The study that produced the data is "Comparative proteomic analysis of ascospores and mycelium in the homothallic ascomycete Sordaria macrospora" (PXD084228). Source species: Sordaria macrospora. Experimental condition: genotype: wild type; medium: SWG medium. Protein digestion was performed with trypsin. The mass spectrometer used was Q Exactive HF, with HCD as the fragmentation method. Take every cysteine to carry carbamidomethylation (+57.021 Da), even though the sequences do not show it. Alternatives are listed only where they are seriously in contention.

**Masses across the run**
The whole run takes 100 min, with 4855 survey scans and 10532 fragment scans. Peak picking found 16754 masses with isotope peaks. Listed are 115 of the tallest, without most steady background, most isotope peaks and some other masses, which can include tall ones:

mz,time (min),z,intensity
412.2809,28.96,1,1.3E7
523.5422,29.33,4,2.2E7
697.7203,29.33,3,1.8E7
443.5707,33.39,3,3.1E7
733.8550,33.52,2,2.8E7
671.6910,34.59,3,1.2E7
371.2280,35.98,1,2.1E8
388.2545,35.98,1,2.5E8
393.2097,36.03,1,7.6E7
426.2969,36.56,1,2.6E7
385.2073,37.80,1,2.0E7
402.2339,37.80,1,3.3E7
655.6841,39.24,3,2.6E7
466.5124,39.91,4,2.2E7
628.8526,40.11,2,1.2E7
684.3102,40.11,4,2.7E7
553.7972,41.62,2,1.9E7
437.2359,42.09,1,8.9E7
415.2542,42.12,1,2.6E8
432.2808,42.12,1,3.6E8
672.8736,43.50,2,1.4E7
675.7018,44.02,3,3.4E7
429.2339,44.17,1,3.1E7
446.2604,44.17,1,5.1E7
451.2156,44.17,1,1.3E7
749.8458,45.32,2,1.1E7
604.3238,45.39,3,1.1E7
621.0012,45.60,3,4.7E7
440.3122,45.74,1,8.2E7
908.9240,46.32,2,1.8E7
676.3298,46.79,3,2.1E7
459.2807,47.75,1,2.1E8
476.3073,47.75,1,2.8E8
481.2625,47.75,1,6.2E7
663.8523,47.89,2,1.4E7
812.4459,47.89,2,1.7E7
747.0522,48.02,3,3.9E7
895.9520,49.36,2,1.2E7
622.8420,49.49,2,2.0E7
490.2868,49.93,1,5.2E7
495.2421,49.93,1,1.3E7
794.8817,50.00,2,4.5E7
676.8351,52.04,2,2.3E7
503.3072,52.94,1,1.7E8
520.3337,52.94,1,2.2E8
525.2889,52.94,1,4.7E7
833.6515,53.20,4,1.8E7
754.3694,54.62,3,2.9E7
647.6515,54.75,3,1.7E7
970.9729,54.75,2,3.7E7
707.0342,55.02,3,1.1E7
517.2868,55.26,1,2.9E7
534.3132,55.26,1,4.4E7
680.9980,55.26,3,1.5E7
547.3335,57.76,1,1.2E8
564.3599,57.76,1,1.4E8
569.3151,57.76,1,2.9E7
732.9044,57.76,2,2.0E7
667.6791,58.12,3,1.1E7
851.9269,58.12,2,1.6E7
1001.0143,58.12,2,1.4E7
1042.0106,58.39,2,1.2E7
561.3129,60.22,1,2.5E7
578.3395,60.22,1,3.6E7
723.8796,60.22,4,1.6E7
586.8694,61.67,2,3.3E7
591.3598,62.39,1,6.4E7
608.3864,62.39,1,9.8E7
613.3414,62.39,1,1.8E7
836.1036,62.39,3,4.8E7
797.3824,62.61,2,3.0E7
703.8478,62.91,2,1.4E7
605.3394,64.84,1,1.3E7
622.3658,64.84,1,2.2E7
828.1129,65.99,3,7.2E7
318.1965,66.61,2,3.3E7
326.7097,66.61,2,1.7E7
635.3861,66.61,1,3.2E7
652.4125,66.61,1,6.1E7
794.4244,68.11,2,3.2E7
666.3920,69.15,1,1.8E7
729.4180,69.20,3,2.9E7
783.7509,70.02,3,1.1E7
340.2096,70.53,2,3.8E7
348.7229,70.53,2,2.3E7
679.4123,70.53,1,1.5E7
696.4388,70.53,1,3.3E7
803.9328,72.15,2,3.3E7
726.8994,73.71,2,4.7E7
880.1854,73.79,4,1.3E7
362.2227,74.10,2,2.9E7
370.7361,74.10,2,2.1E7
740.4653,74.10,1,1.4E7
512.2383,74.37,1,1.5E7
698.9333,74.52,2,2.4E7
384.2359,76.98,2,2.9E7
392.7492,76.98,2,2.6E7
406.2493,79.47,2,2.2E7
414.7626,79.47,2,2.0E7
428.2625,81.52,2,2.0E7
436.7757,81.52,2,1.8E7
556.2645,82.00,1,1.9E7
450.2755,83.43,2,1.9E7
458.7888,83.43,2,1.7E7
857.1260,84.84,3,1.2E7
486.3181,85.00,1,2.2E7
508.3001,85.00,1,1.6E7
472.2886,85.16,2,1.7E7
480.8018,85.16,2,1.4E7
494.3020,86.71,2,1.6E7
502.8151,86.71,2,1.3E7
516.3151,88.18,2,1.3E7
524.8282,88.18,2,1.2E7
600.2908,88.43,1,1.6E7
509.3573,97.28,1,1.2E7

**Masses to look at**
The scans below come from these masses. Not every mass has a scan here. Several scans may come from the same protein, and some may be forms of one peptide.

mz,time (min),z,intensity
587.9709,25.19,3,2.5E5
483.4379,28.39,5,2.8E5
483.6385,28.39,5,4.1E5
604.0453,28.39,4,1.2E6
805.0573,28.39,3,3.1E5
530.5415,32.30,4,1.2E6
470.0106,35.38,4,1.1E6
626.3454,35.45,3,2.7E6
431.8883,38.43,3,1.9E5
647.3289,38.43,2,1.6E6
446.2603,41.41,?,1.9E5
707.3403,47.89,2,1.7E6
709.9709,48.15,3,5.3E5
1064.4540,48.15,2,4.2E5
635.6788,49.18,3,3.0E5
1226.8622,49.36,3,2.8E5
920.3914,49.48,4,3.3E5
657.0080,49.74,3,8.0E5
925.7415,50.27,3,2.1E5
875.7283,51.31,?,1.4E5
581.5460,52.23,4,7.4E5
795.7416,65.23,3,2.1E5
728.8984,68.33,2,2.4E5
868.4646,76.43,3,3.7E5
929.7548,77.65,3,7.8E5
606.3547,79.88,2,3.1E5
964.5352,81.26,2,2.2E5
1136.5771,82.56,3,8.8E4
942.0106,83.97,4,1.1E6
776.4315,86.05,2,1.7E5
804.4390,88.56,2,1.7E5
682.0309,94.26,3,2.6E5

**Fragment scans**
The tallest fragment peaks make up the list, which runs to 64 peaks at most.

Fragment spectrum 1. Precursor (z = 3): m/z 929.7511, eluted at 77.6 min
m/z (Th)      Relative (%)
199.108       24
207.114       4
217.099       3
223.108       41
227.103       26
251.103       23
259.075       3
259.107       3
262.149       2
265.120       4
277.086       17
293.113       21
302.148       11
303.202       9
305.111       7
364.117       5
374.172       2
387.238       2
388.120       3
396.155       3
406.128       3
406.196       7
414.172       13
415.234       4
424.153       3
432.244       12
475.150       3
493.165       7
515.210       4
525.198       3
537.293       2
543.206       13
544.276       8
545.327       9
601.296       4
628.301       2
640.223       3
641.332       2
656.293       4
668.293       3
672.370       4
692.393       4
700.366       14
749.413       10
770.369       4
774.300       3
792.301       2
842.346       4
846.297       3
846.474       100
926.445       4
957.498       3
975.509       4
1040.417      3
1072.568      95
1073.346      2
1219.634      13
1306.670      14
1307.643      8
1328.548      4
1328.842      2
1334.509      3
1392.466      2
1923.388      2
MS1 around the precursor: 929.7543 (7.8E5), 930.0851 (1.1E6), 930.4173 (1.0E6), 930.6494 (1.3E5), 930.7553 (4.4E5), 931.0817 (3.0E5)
Peptide candidates:
* SYYELGESEM(ox)EFSFPEPGFLEGVK - 0.99
Source protein: Elongation factor 3 (SMACR_03040, A0A8S8ZNZ7)
Peak labels: {"PE-CO internal": 199.108, "a2": 223.108, "PE internal": 227.103, "b2": 251.103, "EM(ox)-H2O internal": 259.075, "YE-CO internal": 265.120, "EM(ox) internal": 277.086, "YE internal": 293.113, "PGF internal": 302.148, "y3": 303.202, "SEM(ox) internal": 364.117, "FPE internal": 374.172, "b3-H2O": 396.155, "EM(ox)E internal": 406.128, "YEL internal": 406.196, "b3": 414.172, "y8-NH3²⁺": 415.234, "M(ox)EF internal": 424.153, "y4": 432.244, "a4": 515.210, "b4-H2O": 525.198, "b4": 543.206, "PGFLE internal": 544.276, "y5": 545.327, "PGFLEG internal": 601.296, "a5": 628.301, "PEPGFL internal": 641.332, "b5": 656.293, "y6": 692.393, "y7": 749.413, "b7": 842.346, "y8": 846.474, "y9-H2O": 957.498, "y9": 975.509, "b9-H2O": 1040.417, "y10": 1072.568, "y11": 1219.634, "y12": 1306.670, "b11": 1334.509}

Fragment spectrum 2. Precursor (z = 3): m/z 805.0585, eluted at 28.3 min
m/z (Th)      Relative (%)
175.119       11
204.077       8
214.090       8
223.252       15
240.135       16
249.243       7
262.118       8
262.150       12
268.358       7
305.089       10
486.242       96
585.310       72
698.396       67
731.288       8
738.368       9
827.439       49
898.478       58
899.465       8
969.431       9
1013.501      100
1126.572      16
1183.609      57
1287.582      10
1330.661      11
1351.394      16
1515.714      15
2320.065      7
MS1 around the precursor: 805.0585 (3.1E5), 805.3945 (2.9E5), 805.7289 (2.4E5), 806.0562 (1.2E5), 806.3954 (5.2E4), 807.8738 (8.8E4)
Peptide candidates:
* KEIETHCANFGLDAELVSHSR - 0.99
Source protein: Elongation factor 3 (SMACR_03040, A0A8S8ZNZ7)
Peak labels: {"y1": 175.119, "b2-H2O": 240.135, "NF internal": 262.118, "y2": 262.150, "y4": 486.242, "y5": 585.310, "y6": 698.396, "b6": 738.368, "y7": 827.439, "y8": 898.478, "y9": 1013.501, "y10": 1126.572, "y11": 1183.609, "b11": 1287.582, "y12": 1330.661}

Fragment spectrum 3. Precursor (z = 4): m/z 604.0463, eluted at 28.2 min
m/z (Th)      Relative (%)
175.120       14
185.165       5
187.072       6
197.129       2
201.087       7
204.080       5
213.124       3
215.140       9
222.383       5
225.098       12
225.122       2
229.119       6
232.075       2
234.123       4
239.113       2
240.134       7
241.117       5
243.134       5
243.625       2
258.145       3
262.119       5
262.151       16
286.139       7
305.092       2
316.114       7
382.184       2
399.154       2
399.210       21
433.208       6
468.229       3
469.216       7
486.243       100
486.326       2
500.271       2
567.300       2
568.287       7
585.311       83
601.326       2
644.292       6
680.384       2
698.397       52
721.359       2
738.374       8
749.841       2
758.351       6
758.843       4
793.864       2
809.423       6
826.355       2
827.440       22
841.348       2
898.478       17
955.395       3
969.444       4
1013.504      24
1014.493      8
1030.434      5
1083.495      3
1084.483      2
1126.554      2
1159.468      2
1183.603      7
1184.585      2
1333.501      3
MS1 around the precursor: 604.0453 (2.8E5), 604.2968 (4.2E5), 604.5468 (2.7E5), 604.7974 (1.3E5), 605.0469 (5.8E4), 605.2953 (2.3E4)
The same neutral mass as scan 2, in a different charge state and at about the same time. The peaks in common include scan 2's y2, y4, y5, y6, y7, y8, y9 and y11.
Peptide candidates:
* KEIETHCANFGLDAELVSHSR - 0.99
Source protein: Elongation factor 3 (SMACR_03040, A0A8S8ZNZ7)
Peak labels: {"y1": 175.120, "DA internal": 187.072, "AE internal": 201.087, "CA-CO internal": 204.080, "EI-CO internal": 215.140, "SH internal": 225.098, "EI-H2O internal": 225.122, "LD internal": 229.119, "CA internal": 232.075, "NF-CO internal": 234.123, "TH internal": 239.113, "b2-H2O": 240.134, "b2-NH3": 241.117, "EI internal": 243.134, "y4²⁺": 243.625, "b2": 258.145, "NF internal": 262.119, "y2": 262.151, "GLD internal": 286.139, "DAE internal": 316.114, "y3-NH3": 382.184, "y3": 399.210, "FGLD internal": 433.208, "y4-H2O": 468.229, "y4-NH3": 469.216, "y4": 486.243, "b4": 500.271, "y5-H2O": 567.300, "y5-NH3": 568.287, "y5": 585.311, "b5": 601.326, "b11²⁺": 644.292, "y6-H2O": 680.384, "y6": 698.397, "b6-NH3": 721.359, "b6": 738.374, "b13-NH3²⁺": 749.841, "b13²⁺": 758.351, "b14²⁺": 793.864, "y7-H2O": 809.423, "y7": 827.440, "y8": 898.478, "b8": 969.444, "y9": 1013.504, "b9": 1083.495, "y11": 1183.603}

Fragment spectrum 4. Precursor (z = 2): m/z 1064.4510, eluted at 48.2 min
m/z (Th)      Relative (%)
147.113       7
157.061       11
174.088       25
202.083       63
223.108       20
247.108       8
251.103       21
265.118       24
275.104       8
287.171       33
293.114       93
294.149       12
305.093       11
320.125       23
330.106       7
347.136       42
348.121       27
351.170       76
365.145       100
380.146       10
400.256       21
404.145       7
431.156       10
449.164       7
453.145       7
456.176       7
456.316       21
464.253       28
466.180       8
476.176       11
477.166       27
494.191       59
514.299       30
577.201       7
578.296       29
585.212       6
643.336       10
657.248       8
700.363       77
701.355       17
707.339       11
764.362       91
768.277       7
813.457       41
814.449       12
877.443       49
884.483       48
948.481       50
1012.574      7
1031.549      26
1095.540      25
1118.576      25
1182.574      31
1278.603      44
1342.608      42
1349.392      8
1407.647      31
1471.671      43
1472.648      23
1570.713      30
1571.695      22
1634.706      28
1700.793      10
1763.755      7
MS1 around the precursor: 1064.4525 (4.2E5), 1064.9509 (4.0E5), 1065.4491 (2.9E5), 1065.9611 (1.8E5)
Peptide candidates:
* NSYEYECSFALGENIGM(ox)K - 0.99
Source protein: Elongation factor 3 (SMACR_03040, A0A8S8ZNZ7)
Peak labels: {"y1": 147.113, "a2": 174.088, "b2": 202.083, "SY-CO internal": 223.108, "SY internal": 251.103, "YE-CO internal": 265.118, "YE-H2O internal": 275.104, "y3-CH4SO": 287.171, "YE internal": 293.114, "y2": 294.149, "b3-H2O": 347.136, "b3-NH3": 348.121, "y3": 351.170, "b3": 365.145, "SYE internal": 380.146, "y4-CH4SO": 400.256, "YEC internal": 453.145, "YEY internal": 456.176, "y4": 464.253, "b4-H2O": 476.176, "b4-NH3": 477.166, "b4": 494.191, "y5-CH4SO": 514.299, "y5": 578.296, "b5": 657.248, "y7-CH4SO": 700.363, "y6": 707.339, "y7": 764.362, "b6-H2O": 768.277, "y8": 877.443, "y9-CH4SO": 884.483, "y9": 948.481, "y10-CH4SO": 1031.549, "y10": 1095.540, "y11-CH4SO": 1118.576, "y11": 1182.574, "y12": 1342.608, "y13-CH4SO": 1407.647, "y13": 1471.671, "y14-CH4SO": 1570.713, "y14": 1634.706, "y15": 1763.755}

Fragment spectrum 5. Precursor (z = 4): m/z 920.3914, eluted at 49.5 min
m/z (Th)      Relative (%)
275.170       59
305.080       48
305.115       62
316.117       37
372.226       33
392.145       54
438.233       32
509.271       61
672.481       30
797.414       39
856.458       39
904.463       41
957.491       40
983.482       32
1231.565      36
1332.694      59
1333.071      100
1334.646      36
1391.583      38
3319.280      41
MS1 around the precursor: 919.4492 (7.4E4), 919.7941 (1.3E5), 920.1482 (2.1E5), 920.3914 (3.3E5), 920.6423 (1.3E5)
Peptide candidates:
* KAATPGAAEADEAEADDEEGEDLCNCTFSLAYGAK at M+2 - 0.85
Source protein: Elongation factor 3 (SMACR_03040, A0A8S8ZNZ7)
Peak labels: {"y3": 275.170, "b4": 372.226, "y4": 438.233, "y5": 509.271, "b9": 797.414, "y8": 856.458, "y9": 957.491, "b11": 983.482, "y11": 1231.565, "y12": 1391.583}

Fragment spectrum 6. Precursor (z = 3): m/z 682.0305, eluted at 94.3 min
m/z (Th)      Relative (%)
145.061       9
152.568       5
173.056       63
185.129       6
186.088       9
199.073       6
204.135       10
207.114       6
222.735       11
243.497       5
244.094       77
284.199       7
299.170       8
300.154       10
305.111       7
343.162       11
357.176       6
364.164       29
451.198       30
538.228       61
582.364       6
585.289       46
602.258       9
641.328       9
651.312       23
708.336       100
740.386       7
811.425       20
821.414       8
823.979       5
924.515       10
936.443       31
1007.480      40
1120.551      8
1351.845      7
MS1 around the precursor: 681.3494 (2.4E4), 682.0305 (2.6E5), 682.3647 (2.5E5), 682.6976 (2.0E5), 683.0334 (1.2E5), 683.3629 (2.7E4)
Peptide candidates:
* DGAVGQLVALIADLGLSSCGK - 0.99
Source protein: DUF1760-domain-containing protein (SMACR_06706, A0A8S8ZS71)
Peak labels: {"a2": 145.061, "b2": 173.056, "AL internal": 185.129, "GQ internal": 186.088, "y2": 204.135, "b3": 244.094, "LVA internal": 284.199, "GQL internal": 299.170, "IAD internal": 300.154, "b4": 343.162, "ADLG internal": 357.176, "y3": 364.164, "y4": 451.198, "y5": 538.228, "b7": 641.328, "y6": 651.312, "y7": 708.336, "b8": 740.386, "b9": 811.425, "y8": 821.414, "b10": 924.515, "y9": 936.443, "y10": 1007.480, "y11": 1120.551}

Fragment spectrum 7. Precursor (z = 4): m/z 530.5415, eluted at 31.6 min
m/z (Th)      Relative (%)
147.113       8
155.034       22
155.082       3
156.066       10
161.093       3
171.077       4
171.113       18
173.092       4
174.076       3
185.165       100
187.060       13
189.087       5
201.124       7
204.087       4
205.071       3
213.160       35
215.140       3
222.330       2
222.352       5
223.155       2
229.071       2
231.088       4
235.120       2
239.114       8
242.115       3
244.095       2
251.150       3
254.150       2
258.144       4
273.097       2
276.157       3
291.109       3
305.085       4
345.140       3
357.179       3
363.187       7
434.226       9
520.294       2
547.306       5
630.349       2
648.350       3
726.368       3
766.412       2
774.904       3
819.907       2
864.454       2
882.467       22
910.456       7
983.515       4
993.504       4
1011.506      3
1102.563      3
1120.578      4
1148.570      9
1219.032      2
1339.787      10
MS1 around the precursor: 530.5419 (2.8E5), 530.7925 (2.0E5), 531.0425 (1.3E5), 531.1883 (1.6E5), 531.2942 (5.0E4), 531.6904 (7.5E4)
Peptide candidates: no reliable match

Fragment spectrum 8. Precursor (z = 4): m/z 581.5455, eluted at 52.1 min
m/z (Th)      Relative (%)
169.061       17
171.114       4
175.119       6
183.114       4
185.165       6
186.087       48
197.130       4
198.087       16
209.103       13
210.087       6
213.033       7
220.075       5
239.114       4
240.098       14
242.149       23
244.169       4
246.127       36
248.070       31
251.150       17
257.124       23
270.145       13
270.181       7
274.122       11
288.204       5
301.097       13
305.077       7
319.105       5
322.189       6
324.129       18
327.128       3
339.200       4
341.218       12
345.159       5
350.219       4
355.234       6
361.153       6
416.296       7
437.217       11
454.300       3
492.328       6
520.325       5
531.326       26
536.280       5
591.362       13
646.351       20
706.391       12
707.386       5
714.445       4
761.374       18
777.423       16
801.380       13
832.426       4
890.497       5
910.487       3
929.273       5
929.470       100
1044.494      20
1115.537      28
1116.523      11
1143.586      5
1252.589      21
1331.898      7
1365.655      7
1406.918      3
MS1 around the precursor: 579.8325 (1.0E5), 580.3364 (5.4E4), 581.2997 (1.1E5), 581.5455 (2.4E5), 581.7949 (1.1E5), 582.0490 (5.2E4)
Peptide candidates:
* NAASCLAGLVLHADPADDDRLK at M+1 - 0.99
Source protein: DUF1760-domain-containing protein (SMACR_06706, A0A8S8ZS71)
Peak labels: {"b2-NH3": 169.061, "GL internal": 171.114, "b2": 186.087, "HA internal": 209.103, "SC-CO internal": 220.075, "b3-H2O": 239.114, "b3-NH3": 240.098, "LAG internal": 242.149, "CL-CO internal": 246.127, "SC internal": 248.070, "LH internal": 251.150, "b3": 257.124, "GLV internal": 270.181, "CL internal": 274.122, "ASC-H2O internal": 301.097, "ASC internal": 319.105, "LHA internal": 322.189, "HAD internal": 324.129, "b4-NH3": 327.128, "AGLV internal": 341.218, "CLA internal": 345.159, "VLH internal": 350.219, "LAGL internal": 355.234, "SCL internal": 361.153, "y3": 416.296, "y4": 531.326, "y5": 646.351, "y6": 761.374, "y7": 832.426, "y8": 929.470, "y9": 1044.494, "y10": 1115.537, "y11": 1252.589, "y12": 1365.655}

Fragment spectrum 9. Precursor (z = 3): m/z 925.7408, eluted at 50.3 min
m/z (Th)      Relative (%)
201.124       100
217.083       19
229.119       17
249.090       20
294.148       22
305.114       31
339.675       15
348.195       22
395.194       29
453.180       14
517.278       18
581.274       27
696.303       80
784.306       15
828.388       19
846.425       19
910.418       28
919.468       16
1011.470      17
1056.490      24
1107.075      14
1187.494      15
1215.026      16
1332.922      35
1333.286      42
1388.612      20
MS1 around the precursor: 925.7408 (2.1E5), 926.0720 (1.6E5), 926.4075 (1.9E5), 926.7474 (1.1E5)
Peptide candidates:
* TVFVEHDLDSEDTEM(ox)TTIDWTM(ox)K - 0.99
Source protein: Elongation factor 3 (SMACR_03040, A0A8S8ZNZ7)
Peak labels: {"b2": 201.124, "SE internal": 217.083, "VE internal": 229.119, "M(ox)T internal": 249.090, "y2": 294.148, "b3": 348.195, "y3": 395.194, "y4-CH4SO": 517.278, "y4": 581.274, "y5": 696.303, "b7": 828.388, "y7": 910.418, "y8": 1011.470, "b9": 1056.490, "y11": 1388.612}

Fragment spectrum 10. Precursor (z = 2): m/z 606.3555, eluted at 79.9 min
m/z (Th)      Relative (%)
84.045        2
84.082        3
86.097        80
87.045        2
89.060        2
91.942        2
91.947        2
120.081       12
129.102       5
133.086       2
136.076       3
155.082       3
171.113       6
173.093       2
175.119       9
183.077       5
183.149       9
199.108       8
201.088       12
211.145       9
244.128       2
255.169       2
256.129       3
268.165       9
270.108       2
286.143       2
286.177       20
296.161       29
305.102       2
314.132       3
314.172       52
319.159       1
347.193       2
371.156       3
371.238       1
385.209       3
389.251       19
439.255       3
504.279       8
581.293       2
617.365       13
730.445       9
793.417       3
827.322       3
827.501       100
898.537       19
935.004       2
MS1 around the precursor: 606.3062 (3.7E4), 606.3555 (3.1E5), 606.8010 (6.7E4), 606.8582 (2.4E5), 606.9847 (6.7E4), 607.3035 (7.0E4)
Peptide candidates:
* (fo)-ATLAPLIDTIR - 0.85
Source protein: Elongation factor 3 (SMACR_03040, A0A8S8ZNZ7)
Peak labels: {"L/I immonium": 86.097, "a2": 173.093, "y1": 175.119, "b2-H2O": 183.077, "PL-CO internal": 183.149, "b2": 201.088, "PL internal": 211.145, "a3": 286.177, "b3-H2O": 296.161, "b3": 314.172, "y3-H2O": 371.238, "b4": 385.209, "y3": 389.251, "PLID internal": 439.255, "y4": 504.279, "y5": 617.365, "y6": 730.445, "y7": 827.501, "y8": 898.537}

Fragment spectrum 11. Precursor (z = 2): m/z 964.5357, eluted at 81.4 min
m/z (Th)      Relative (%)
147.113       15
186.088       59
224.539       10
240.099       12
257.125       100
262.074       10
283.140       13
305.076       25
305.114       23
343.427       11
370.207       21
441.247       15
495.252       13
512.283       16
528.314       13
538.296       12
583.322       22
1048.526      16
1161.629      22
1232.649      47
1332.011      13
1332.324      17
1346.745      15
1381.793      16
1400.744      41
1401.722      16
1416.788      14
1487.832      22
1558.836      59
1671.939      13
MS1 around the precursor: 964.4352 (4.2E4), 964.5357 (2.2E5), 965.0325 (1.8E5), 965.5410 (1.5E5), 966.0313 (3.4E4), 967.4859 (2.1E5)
Peptide candidates:
* NAAIAAALAIAEAINPNAVK + a sodium ion in place of a proton (+21.982 Da) (site open) - 0.90
Source protein: Elongation factor 3 (SMACR_03040, A0A8S8ZNZ7)
Peak labels: {"y1": 147.113, "b2": 186.088, "b3-NH3": 240.099, "b3": 257.125, "PNA internal": 283.140, "b4": 370.207, "b5": 441.247, "b6-NH3": 495.252, "b6": 512.283, "y5": 528.314, "b7": 583.322, "y10": 1048.526, "y11": 1161.629, "y12": 1232.649, "b15": 1400.744, "y14": 1416.788, "y15": 1487.832, "y16": 1558.836, "y17": 1671.939}

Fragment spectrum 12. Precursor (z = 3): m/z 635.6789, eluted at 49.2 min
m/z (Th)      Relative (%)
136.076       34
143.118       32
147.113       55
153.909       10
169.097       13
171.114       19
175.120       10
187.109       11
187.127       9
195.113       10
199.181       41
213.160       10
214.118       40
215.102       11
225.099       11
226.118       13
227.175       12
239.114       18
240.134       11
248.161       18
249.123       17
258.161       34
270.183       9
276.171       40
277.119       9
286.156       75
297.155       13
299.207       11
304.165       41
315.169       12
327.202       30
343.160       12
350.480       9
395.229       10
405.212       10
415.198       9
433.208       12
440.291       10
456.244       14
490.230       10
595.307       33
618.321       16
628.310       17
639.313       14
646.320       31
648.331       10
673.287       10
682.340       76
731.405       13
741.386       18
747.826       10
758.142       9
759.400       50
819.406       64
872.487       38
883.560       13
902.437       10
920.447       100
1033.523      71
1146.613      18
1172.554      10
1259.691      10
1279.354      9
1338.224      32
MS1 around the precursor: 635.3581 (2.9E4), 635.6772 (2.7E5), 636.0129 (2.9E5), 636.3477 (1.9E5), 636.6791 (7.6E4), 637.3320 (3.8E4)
Peptide candidates:
* (fo)-KFEGGVIIITHSAEFTK - 0.90
Source protein: Elongation factor 3 (SMACR_03040, A0A8S8ZNZ7)
Peak labels: {"y1": 147.113, "II-CO internal": 199.181, "VI internal": 213.160, "GGV internal": 214.118, "HS internal": 225.099, "II internal": 227.175, "TH internal": 239.114, "y2": 248.161, "FT internal": 249.123, "GVI internal": 270.183, "a2": 276.171, "FE internal": 277.119, "b2-H2O": 286.156, "b2": 304.165, "GGVI internal": 327.202, "EGGV internal": 343.160, "y3": 395.229, "a3": 405.212, "b3-H2O": 415.198, "b3": 433.208, "b4": 490.230, "y5": 595.307, "a6": 618.321, "b6-H2O": 628.310, "b6": 646.320, "y6": 682.340, "a7": 731.405, "b7-H2O": 741.386, "b7": 759.400, "y7": 819.406, "b8": 872.487, "y8-H2O": 902.437, "y8": 920.447, "y9": 1033.523, "y10": 1146.613, "y11": 1259.691}

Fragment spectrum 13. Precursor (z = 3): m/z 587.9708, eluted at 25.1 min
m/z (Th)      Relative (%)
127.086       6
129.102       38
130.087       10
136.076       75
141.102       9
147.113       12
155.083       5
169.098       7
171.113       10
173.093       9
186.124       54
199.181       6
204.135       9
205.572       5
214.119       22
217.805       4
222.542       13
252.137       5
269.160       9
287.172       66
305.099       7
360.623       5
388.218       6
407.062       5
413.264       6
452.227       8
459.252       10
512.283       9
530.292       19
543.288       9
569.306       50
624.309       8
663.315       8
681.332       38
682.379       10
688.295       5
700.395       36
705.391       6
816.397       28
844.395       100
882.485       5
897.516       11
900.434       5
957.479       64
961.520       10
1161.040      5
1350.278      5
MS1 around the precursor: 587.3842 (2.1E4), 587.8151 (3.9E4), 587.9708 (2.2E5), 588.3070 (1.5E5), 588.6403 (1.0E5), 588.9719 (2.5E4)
Peptide candidates: unknown

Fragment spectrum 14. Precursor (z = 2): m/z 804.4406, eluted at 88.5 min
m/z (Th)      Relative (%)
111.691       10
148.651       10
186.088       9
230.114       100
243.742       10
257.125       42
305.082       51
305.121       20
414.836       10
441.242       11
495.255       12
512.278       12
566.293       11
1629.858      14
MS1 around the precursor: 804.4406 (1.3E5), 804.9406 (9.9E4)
Relative to scan 11, this peptide measures about 320.19 Da lighter. Recurring here: scan 11's b2, b3, b5 and b6.
Peptide candidates:
* NAAIAAALAIAEAINPN - 0.90
Source protein: Elongation factor 3 (SMACR_03040, A0A8S8ZNZ7)
Peak labels: {"b2": 186.088, "y2": 230.114, "b3": 257.125, "b5": 441.242, "b6-NH3": 495.255, "b6": 512.278, "b7-NH3": 566.293}

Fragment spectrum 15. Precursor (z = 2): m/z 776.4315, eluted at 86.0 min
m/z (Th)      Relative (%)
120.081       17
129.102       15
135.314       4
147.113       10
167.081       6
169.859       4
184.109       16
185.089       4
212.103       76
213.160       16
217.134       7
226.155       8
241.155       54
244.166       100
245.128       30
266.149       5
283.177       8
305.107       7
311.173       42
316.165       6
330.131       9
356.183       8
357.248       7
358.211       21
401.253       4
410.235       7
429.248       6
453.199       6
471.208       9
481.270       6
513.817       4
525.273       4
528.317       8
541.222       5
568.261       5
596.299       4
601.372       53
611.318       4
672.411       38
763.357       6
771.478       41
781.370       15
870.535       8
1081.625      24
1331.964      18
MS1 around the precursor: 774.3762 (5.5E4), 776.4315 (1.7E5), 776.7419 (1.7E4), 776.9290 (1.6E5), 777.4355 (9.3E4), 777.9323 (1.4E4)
Peptide candidates:
* (fo)-LVDDPNVVAPFLPK - 0.80
Source protein: Elongation factor 3 (SMACR_03040, A0A8S8ZNZ7), if the peptide is right
Peak labels: {"F immonium": 120.081, "y1-H2O": 129.102, "y1": 147.113, "PN-CO internal": 184.109, "PN internal": 212.103, "a2": 213.160, "PF-CO internal": 217.134, "y2-H2O": 226.155, "b2": 241.155, "y2": 244.166, "PF internal": 245.128, "PNV internal": 311.173, "APF internal": 316.165, "VDD internal": 330.131, "b3": 356.183, "y3": 357.248, "PFL internal": 358.211, "APFL internal": 429.248, "b4-H2O": 453.199, "b4": 471.208, "b5": 568.261, "y5": 601.372, "y6": 672.411, "b7-H2O": 763.357, "y7": 771.478, "b7": 781.370, "y8": 870.535}

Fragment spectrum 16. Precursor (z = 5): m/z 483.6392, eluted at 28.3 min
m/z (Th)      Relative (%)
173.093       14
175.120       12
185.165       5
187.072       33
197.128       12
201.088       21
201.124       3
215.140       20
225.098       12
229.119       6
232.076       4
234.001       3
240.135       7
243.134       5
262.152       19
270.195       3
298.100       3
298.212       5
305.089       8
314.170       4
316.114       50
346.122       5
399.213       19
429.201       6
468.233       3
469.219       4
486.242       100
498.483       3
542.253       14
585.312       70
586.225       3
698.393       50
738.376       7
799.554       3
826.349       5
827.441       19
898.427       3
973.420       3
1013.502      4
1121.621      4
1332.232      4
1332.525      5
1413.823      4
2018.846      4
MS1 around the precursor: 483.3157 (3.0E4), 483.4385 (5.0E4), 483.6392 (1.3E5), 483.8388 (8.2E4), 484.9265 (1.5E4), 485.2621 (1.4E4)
Peptide candidates:
* KEIETHCANFGLDAELVSHSR at M+1 - 0.99
Source protein: Elongation factor 3 (SMACR_03040, A0A8S8ZNZ7)
Peak labels: {"AE-CO internal": 173.093, "y1": 175.120, "DA internal": 187.072, "AE internal": 201.088, "LD-CO internal": 201.124, "EI-CO internal": 215.140, "SH internal": 225.098, "LD internal": 229.119, "CA internal": 232.076, "b2-H2O": 240.135, "EI internal": 243.134, "y2": 262.152, "HC internal": 298.100, "AEL internal": 314.170, "DAE internal": 316.114, "CAN internal": 346.122, "y3": 399.213, "LDAE internal": 429.201, "y4-H2O": 468.233, "y4-NH3": 469.219, "y4": 486.242, "b9²⁺": 542.253, "y5": 585.312, "y6": 698.393, "b6": 738.376, "y7": 827.441, "b7": 898.427, "y9": 1013.502}

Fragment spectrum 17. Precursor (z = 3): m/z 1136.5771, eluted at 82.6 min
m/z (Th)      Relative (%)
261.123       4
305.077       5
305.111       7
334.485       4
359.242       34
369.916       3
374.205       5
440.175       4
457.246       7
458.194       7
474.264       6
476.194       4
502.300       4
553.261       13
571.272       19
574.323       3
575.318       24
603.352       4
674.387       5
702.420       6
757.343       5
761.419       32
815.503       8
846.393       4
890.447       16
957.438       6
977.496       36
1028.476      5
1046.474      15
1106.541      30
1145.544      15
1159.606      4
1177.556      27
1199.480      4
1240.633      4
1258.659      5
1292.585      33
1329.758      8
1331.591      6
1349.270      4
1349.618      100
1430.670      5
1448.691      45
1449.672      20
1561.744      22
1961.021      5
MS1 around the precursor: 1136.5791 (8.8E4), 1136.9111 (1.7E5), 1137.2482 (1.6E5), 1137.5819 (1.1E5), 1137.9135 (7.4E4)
Peptide candidates:
* ATESSIWAEAVKPYLTVIVGDAESESVTDALR - 0.99
Source protein: Elongation factor 3 (SMACR_03040, A0A8S8ZNZ7)
Peak labels: {"PY internal": 261.123, "y3": 359.242, "PYL internal": 374.205, "y4-NH3": 457.246, "b5-H2O": 458.194, "y4": 474.264, "b5": 476.194, "KPYL internal": 502.300, "b6-H2O": 571.272, "PYLTV internal": 574.323, "y5": 575.318, "y6": 674.387, "b7-H2O": 757.343, "y7": 761.419, "b8": 846.393, "y8": 890.447, "b9-H2O": 957.438, "y9": 977.496, "b10-H2O": 1028.476, "b10": 1046.474, "y10": 1106.541, "b11": 1145.544, "y11": 1177.556, "y12": 1292.585, "y13-H2O": 1331.591, "y13": 1349.618, "y14-H2O": 1430.670, "y14": 1448.691, "y15": 1561.744}

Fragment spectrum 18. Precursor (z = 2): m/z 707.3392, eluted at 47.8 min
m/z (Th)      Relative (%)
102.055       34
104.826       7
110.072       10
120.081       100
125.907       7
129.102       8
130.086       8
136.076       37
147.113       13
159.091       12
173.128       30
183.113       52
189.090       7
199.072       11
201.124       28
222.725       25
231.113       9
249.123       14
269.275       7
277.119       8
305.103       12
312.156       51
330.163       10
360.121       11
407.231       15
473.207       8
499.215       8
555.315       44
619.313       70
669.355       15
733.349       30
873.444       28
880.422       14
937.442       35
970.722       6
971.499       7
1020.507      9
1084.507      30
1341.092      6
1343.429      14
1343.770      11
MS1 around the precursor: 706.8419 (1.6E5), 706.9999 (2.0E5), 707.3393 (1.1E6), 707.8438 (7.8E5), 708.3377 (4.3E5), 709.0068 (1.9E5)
Peptide candidates:
* LSEFGFNPDM(ox)IK - 0.99
Source protein: Elongation factor 3 (SMACR_03040, A0A8S8ZNZ7)
Peak labels: {"E immonium": 102.055, "F immonium": 120.081, "y1-H2O": 129.102, "y1-NH3": 130.086, "y1": 147.113, "a2": 173.128, "b2-H2O": 183.113, "b2": 201.124, "EF-CO internal": 249.123, "EF internal": 277.119, "b3-H2O": 312.156, "b3": 330.163, "PDM(ox) internal": 360.121, "y3": 407.231, "PDM(ox)I internal": 473.207, "y5-CH4SO": 555.315, "y5": 619.313, "y6-CH4SO": 669.355, "y6": 733.349, "y8-CH4SO": 873.444, "y7": 880.422, "y8": 937.442, "y9-CH4SO": 1020.507, "y9": 1084.507}

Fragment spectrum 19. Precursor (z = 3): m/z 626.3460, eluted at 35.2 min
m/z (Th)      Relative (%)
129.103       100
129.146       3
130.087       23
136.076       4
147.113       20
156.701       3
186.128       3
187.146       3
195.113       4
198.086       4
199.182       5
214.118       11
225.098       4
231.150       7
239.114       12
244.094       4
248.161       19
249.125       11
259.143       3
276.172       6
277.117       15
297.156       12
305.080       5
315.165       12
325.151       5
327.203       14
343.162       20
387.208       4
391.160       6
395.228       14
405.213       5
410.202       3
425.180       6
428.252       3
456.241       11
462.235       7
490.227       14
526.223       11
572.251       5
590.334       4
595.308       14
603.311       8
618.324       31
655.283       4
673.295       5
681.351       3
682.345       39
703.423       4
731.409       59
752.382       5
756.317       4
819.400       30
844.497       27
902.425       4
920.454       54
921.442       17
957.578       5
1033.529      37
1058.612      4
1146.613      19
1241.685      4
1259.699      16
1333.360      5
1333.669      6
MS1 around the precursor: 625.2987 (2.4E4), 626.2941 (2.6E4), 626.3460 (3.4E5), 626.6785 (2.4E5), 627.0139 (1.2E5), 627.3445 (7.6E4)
Relative to scan 12, the neutral mass is about 28.00 Da lighter. Recurring here: scan 12's y3, y5, y6, y7, y8, y9, y10 and y11. Shifted by that mass: that scan's b2 to 276.172, b3 to 405.213, b4 to 462.235, b6 to 618.324, b7 to 731.409.
Peptide candidates:
* KFEGGVIIITHSAEFTK - 0.99
Source protein: Elongation factor 3 (SMACR_03040, A0A8S8ZNZ7)
Peak labels: {"y1-H2O": 129.103, "y1-NH3": 130.087, "y1": 147.113, "GGV internal": 214.118, "HS internal": 225.098, "TH internal": 239.114, "EGG internal": 244.094, "y2": 248.161, "FT internal": 249.125, "b2-NH3": 259.143, "b2": 276.172, "FE internal": 277.117, "GGVI internal": 327.203, "EGGV internal": 343.162, "b3-H2O": 387.208, "FEGG internal": 391.160, "y3": 395.228, "b3": 405.213, "y7²⁺": 410.202, "HSAE internal": 425.180, "b4": 462.235, "a6": 590.334, "y5": 595.308, "b6": 618.324, "y6": 682.345, "b7": 731.409, "y7": 819.400, "b8": 844.497, "y8-H2O": 902.425, "y8": 920.454, "b9": 957.578, "y9": 1033.529, "b10": 1058.612, "y10": 1146.613, "y11-H2O": 1241.685, "y11": 1259.699}

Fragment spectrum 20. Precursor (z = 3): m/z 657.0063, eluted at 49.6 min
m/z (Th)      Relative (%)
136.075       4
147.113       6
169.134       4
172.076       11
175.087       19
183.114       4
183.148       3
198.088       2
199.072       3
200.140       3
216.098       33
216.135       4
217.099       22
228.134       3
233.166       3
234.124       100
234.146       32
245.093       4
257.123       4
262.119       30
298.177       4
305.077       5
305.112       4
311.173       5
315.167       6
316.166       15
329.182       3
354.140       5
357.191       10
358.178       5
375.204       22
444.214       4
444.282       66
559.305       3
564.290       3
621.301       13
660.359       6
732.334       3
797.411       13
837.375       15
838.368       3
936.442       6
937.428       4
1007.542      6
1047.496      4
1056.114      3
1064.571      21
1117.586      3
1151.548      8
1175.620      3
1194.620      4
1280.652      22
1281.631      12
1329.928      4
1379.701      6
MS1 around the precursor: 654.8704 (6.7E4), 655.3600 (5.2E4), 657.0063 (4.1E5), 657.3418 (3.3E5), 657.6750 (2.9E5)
Peptide candidates:
* NFLSQVSEGPLHTDPLSK - 0.99
Source protein: DUF1760-domain-containing protein (SMACR_06706, A0A8S8ZS71)
Peak labels: {"y1": 147.113, "SQ-H2O internal": 198.088, "QV-CO internal": 200.140, "SQ internal": 216.098, "y2-H2O": 216.135, "QV internal": 228.134, "a2": 234.124, "y2": 234.146, "b2-NH3": 245.093, "b2": 262.119, "PLS internal": 298.177, "LSQ-H2O internal": 311.173, "SQV internal": 315.167, "LSQ internal": 329.182, "HTD internal": 354.140, "b3-H2O": 357.191, "b3-NH3": 358.178, "b3": 375.204, "y4": 444.282, "y5": 559.305, "y6": 660.359, "y7": 797.411, "y9": 1007.542, "y10": 1064.571, "y11-H2O": 1175.620, "y12": 1280.652, "y13": 1379.701}

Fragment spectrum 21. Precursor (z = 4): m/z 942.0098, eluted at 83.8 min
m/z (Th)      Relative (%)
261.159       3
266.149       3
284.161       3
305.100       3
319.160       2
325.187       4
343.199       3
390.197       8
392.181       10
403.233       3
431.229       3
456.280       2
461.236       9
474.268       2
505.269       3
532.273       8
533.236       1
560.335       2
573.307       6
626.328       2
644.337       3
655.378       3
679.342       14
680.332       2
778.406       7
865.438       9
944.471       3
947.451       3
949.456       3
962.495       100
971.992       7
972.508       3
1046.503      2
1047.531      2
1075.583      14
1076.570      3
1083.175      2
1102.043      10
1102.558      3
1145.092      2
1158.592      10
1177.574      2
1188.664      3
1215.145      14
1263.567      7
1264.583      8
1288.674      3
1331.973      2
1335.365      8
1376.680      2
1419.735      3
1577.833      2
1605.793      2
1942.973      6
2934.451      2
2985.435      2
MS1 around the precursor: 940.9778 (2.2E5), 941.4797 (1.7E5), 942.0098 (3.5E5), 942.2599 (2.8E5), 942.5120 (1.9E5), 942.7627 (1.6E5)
Peptide candidates:
* ALSAIQAIAQHSEVSAHVEPYLIFLLPSVFAAAGDK at M+1 - 0.99
Source protein: Elongation factor 3 (SMACR_03040, A0A8S8ZNZ7)
Peak labels: {"IF internal": 261.159, "PSV-H2O internal": 266.149, "PSV internal": 284.161, "y3": 319.160, "b4-H2O": 325.187, "b4": 343.199, "y4": 390.197, "PSVF internal": 431.229, "b5": 456.280, "y5": 461.236, "y6": 532.273, "b7": 655.378, "y7": 679.342, "y8": 778.406, "y9": 865.438, "y10-H2O": 944.471, "y10": 962.495, "b19²⁺": 971.992, "y11": 1075.583, "b21²⁺": 1102.043, "b22²⁺": 1158.592, "y12": 1188.664, "b23²⁺": 1215.145, "b24²⁺": 1288.674, "b14": 1419.735, "b16": 1577.833, "b19": 1942.973}

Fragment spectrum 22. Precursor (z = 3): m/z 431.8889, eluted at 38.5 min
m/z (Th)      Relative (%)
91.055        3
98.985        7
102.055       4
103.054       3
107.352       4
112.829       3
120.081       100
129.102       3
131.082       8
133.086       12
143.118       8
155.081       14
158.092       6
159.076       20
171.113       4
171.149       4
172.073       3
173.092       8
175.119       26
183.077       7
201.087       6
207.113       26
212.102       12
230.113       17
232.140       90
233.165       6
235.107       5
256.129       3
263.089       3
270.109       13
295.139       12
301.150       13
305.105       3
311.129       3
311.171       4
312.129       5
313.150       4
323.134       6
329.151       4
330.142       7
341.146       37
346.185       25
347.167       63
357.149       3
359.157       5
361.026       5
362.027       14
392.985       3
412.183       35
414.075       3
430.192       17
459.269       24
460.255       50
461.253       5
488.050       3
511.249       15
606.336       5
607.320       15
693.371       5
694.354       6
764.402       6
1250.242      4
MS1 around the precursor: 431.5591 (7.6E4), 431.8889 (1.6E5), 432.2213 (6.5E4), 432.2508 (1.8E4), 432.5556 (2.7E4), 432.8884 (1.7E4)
Peptide candidates:
* EASAAVASFIN(deam)GR - 0.98
Source protein: Elongation factor 3 (SMACR_03040, A0A8S8ZNZ7)
Peak labels: {"a1": 102.055, "F immonium": 120.081, "AS-CO internal": 131.082, "AV-CO internal": 143.118, "y1-NH3": 158.092, "AS internal": 159.076, "AV internal": 171.113, "a2": 173.092, "y1": 175.119, "b2-H2O": 183.077, "b2": 201.087, "SF-CO internal": 207.113, "ASA-H2O internal": 212.102, "ASA internal": 230.113, "y2": 232.140, "SF internal": 235.107, "b3-H2O": 270.109, "ASAA internal": 301.150, "y3-NH3": 330.142, "b4-H2O": 341.146, "y3": 347.167, "b4": 359.157, "b5-H2O": 412.183, "b5": 430.192, "y4": 460.255, "b6-H2O": 511.249, "y5": 607.320, "y6": 694.354}

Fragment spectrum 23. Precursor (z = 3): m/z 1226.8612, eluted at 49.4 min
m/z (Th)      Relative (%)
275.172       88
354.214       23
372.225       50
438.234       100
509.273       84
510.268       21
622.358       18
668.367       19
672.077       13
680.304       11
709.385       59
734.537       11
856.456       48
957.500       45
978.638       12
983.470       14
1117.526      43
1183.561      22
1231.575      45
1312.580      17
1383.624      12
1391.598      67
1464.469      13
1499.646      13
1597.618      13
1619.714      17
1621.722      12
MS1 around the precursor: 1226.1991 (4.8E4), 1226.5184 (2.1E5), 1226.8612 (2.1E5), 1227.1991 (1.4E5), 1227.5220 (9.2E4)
Peptide candidates:
* KAATPGAAEADEAEADDEEGEDLCNCTFSLAYGAK at M+2 - 0.99
Source protein: Elongation factor 3 (SMACR_03040, A0A8S8ZNZ7)
Peak labels: {"y3": 275.172, "b4-H2O": 354.214, "b4": 372.225, "y4": 438.234, "y5": 509.273, "y6": 622.358, "b8": 668.367, "y7": 709.385, "y8": 856.456, "y9": 957.500, "b11": 983.470, "y10": 1117.526, "b13": 1183.561, "y11": 1231.575, "b14": 1312.580, "b15": 1383.624, "y12": 1391.598, "y14": 1619.714}

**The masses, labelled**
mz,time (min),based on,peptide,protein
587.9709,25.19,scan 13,unassigned,-
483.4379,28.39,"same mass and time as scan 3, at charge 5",KEIETHCANFGLDAELVSHSR,Elongation factor 3 (A0A8S8ZNZ7)
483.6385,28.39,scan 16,KEIETHCANFGLDAELVSHSR at M+1,Elongation factor 3 (A0A8S8ZNZ7)
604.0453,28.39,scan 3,KEIETHCANFGLDAELVSHSR,Elongation factor 3 (A0A8S8ZNZ7)
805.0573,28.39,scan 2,KEIETHCANFGLDAELVSHSR,Elongation factor 3 (A0A8S8ZNZ7)
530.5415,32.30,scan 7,unassigned,-
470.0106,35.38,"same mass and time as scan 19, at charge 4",KFEGGVIIITHSAEFTK,Elongation factor 3 (A0A8S8ZNZ7)
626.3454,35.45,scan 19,KFEGGVIIITHSAEFTK,Elongation factor 3 (A0A8S8ZNZ7)
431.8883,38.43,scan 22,EASAAVASFIN(deam)GR,Elongation factor 3 (A0A8S8ZNZ7)
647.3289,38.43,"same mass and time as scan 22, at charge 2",EASAAVASFIN(deam)GR,Elongation factor 3 (A0A8S8ZNZ7)
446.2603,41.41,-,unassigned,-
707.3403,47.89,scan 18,LSEFGFNPDM(ox)IK,Elongation factor 3 (A0A8S8ZNZ7)
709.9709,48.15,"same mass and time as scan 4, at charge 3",NSYEYECSFALGENIGM(ox)K,Elongation factor 3 (A0A8S8ZNZ7)
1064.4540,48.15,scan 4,NSYEYECSFALGENIGM(ox)K,Elongation factor 3 (A0A8S8ZNZ7)
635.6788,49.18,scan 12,(fo)-KFEGGVIIITHSAEFTK,Elongation factor 3 (A0A8S8ZNZ7)
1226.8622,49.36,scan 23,KAATPGAAEADEAEADDEEGEDLCNCTFSLAYGAK at M+2,Elongation factor 3 (A0A8S8ZNZ7)
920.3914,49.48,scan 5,KAATPGAAEADEAEADDEEGEDLCNCTFSLAYGAK at M+2,Elongation factor 3 (A0A8S8ZNZ7)
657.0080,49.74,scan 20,NFLSQVSEGPLHTDPLSK,DUF1760-domain-containing protein (A0A8S8ZS71)
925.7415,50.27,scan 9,TVFVEHDLDSEDTEM(ox)TTIDWTM(ox)K,Elongation factor 3 (A0A8S8ZNZ7)
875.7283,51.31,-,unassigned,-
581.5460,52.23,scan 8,NAASCLAGLVLHADPADDDRLK at M+1,DUF1760-domain-containing protein (A0A8S8ZS71)
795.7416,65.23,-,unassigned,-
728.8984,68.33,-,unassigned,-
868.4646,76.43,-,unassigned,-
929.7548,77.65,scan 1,SYYELGESEM(ox)EFSFPEPGFLEGVK,Elongation factor 3 (A0A8S8ZNZ7)
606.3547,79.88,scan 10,(fo)-ATLAPLIDTIR,Elongation factor 3 (A0A8S8ZNZ7)
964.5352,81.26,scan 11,"NAAIAAALAIAEAINPNAVK plus a sodium ion in place of a proton (+21.982 Da), site not determined",Elongation factor 3 (A0A8S8ZNZ7)
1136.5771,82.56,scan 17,ATESSIWAEAVKPYLTVIVGDAESESVTDALR,Elongation factor 3 (A0A8S8ZNZ7)
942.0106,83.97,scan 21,ALSAIQAIAQHSEVSAHVEPYLIFLLPSVFAAAGDK at M+1,Elongation factor 3 (A0A8S8ZNZ7)
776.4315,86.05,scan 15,(fo)-LVDDPNVVAPFLPK (uncertain),"Elongation factor 3 (A0A8S8ZNZ7), if the peptide is right"
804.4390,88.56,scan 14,NAAIAAALAIAEAINPN,Elongation factor 3 (A0A8S8ZNZ7)
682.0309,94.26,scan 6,DGAVGQLVALIADLGLSSCGK,DUF1760-domain-containing protein (A0A8S8ZS71)

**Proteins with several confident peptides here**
- Scans 1, 2, 3, 4, 5, 9, 10, 11, 12, 14, 16, 17, 18, 19, 21, 22 and 23: 13 peptides of Elongation factor 3 (SMACR_03040, A0A8S8ZNZ7). These scans cover residues 31-43, 73-108, 114-144, 384-450, 499-521, 539-550, 649-672, 820-837, 885-905 and 953-969 of its 1056 residues. Scan 15 may belong here too.
- Scans 6, 8 and 20: 3 peptides of DUF1760-domain-containing protein (SMACR_06706, A0A8S8ZS71). These scans cover residues 278-316 and 444-465 of its 663 residues.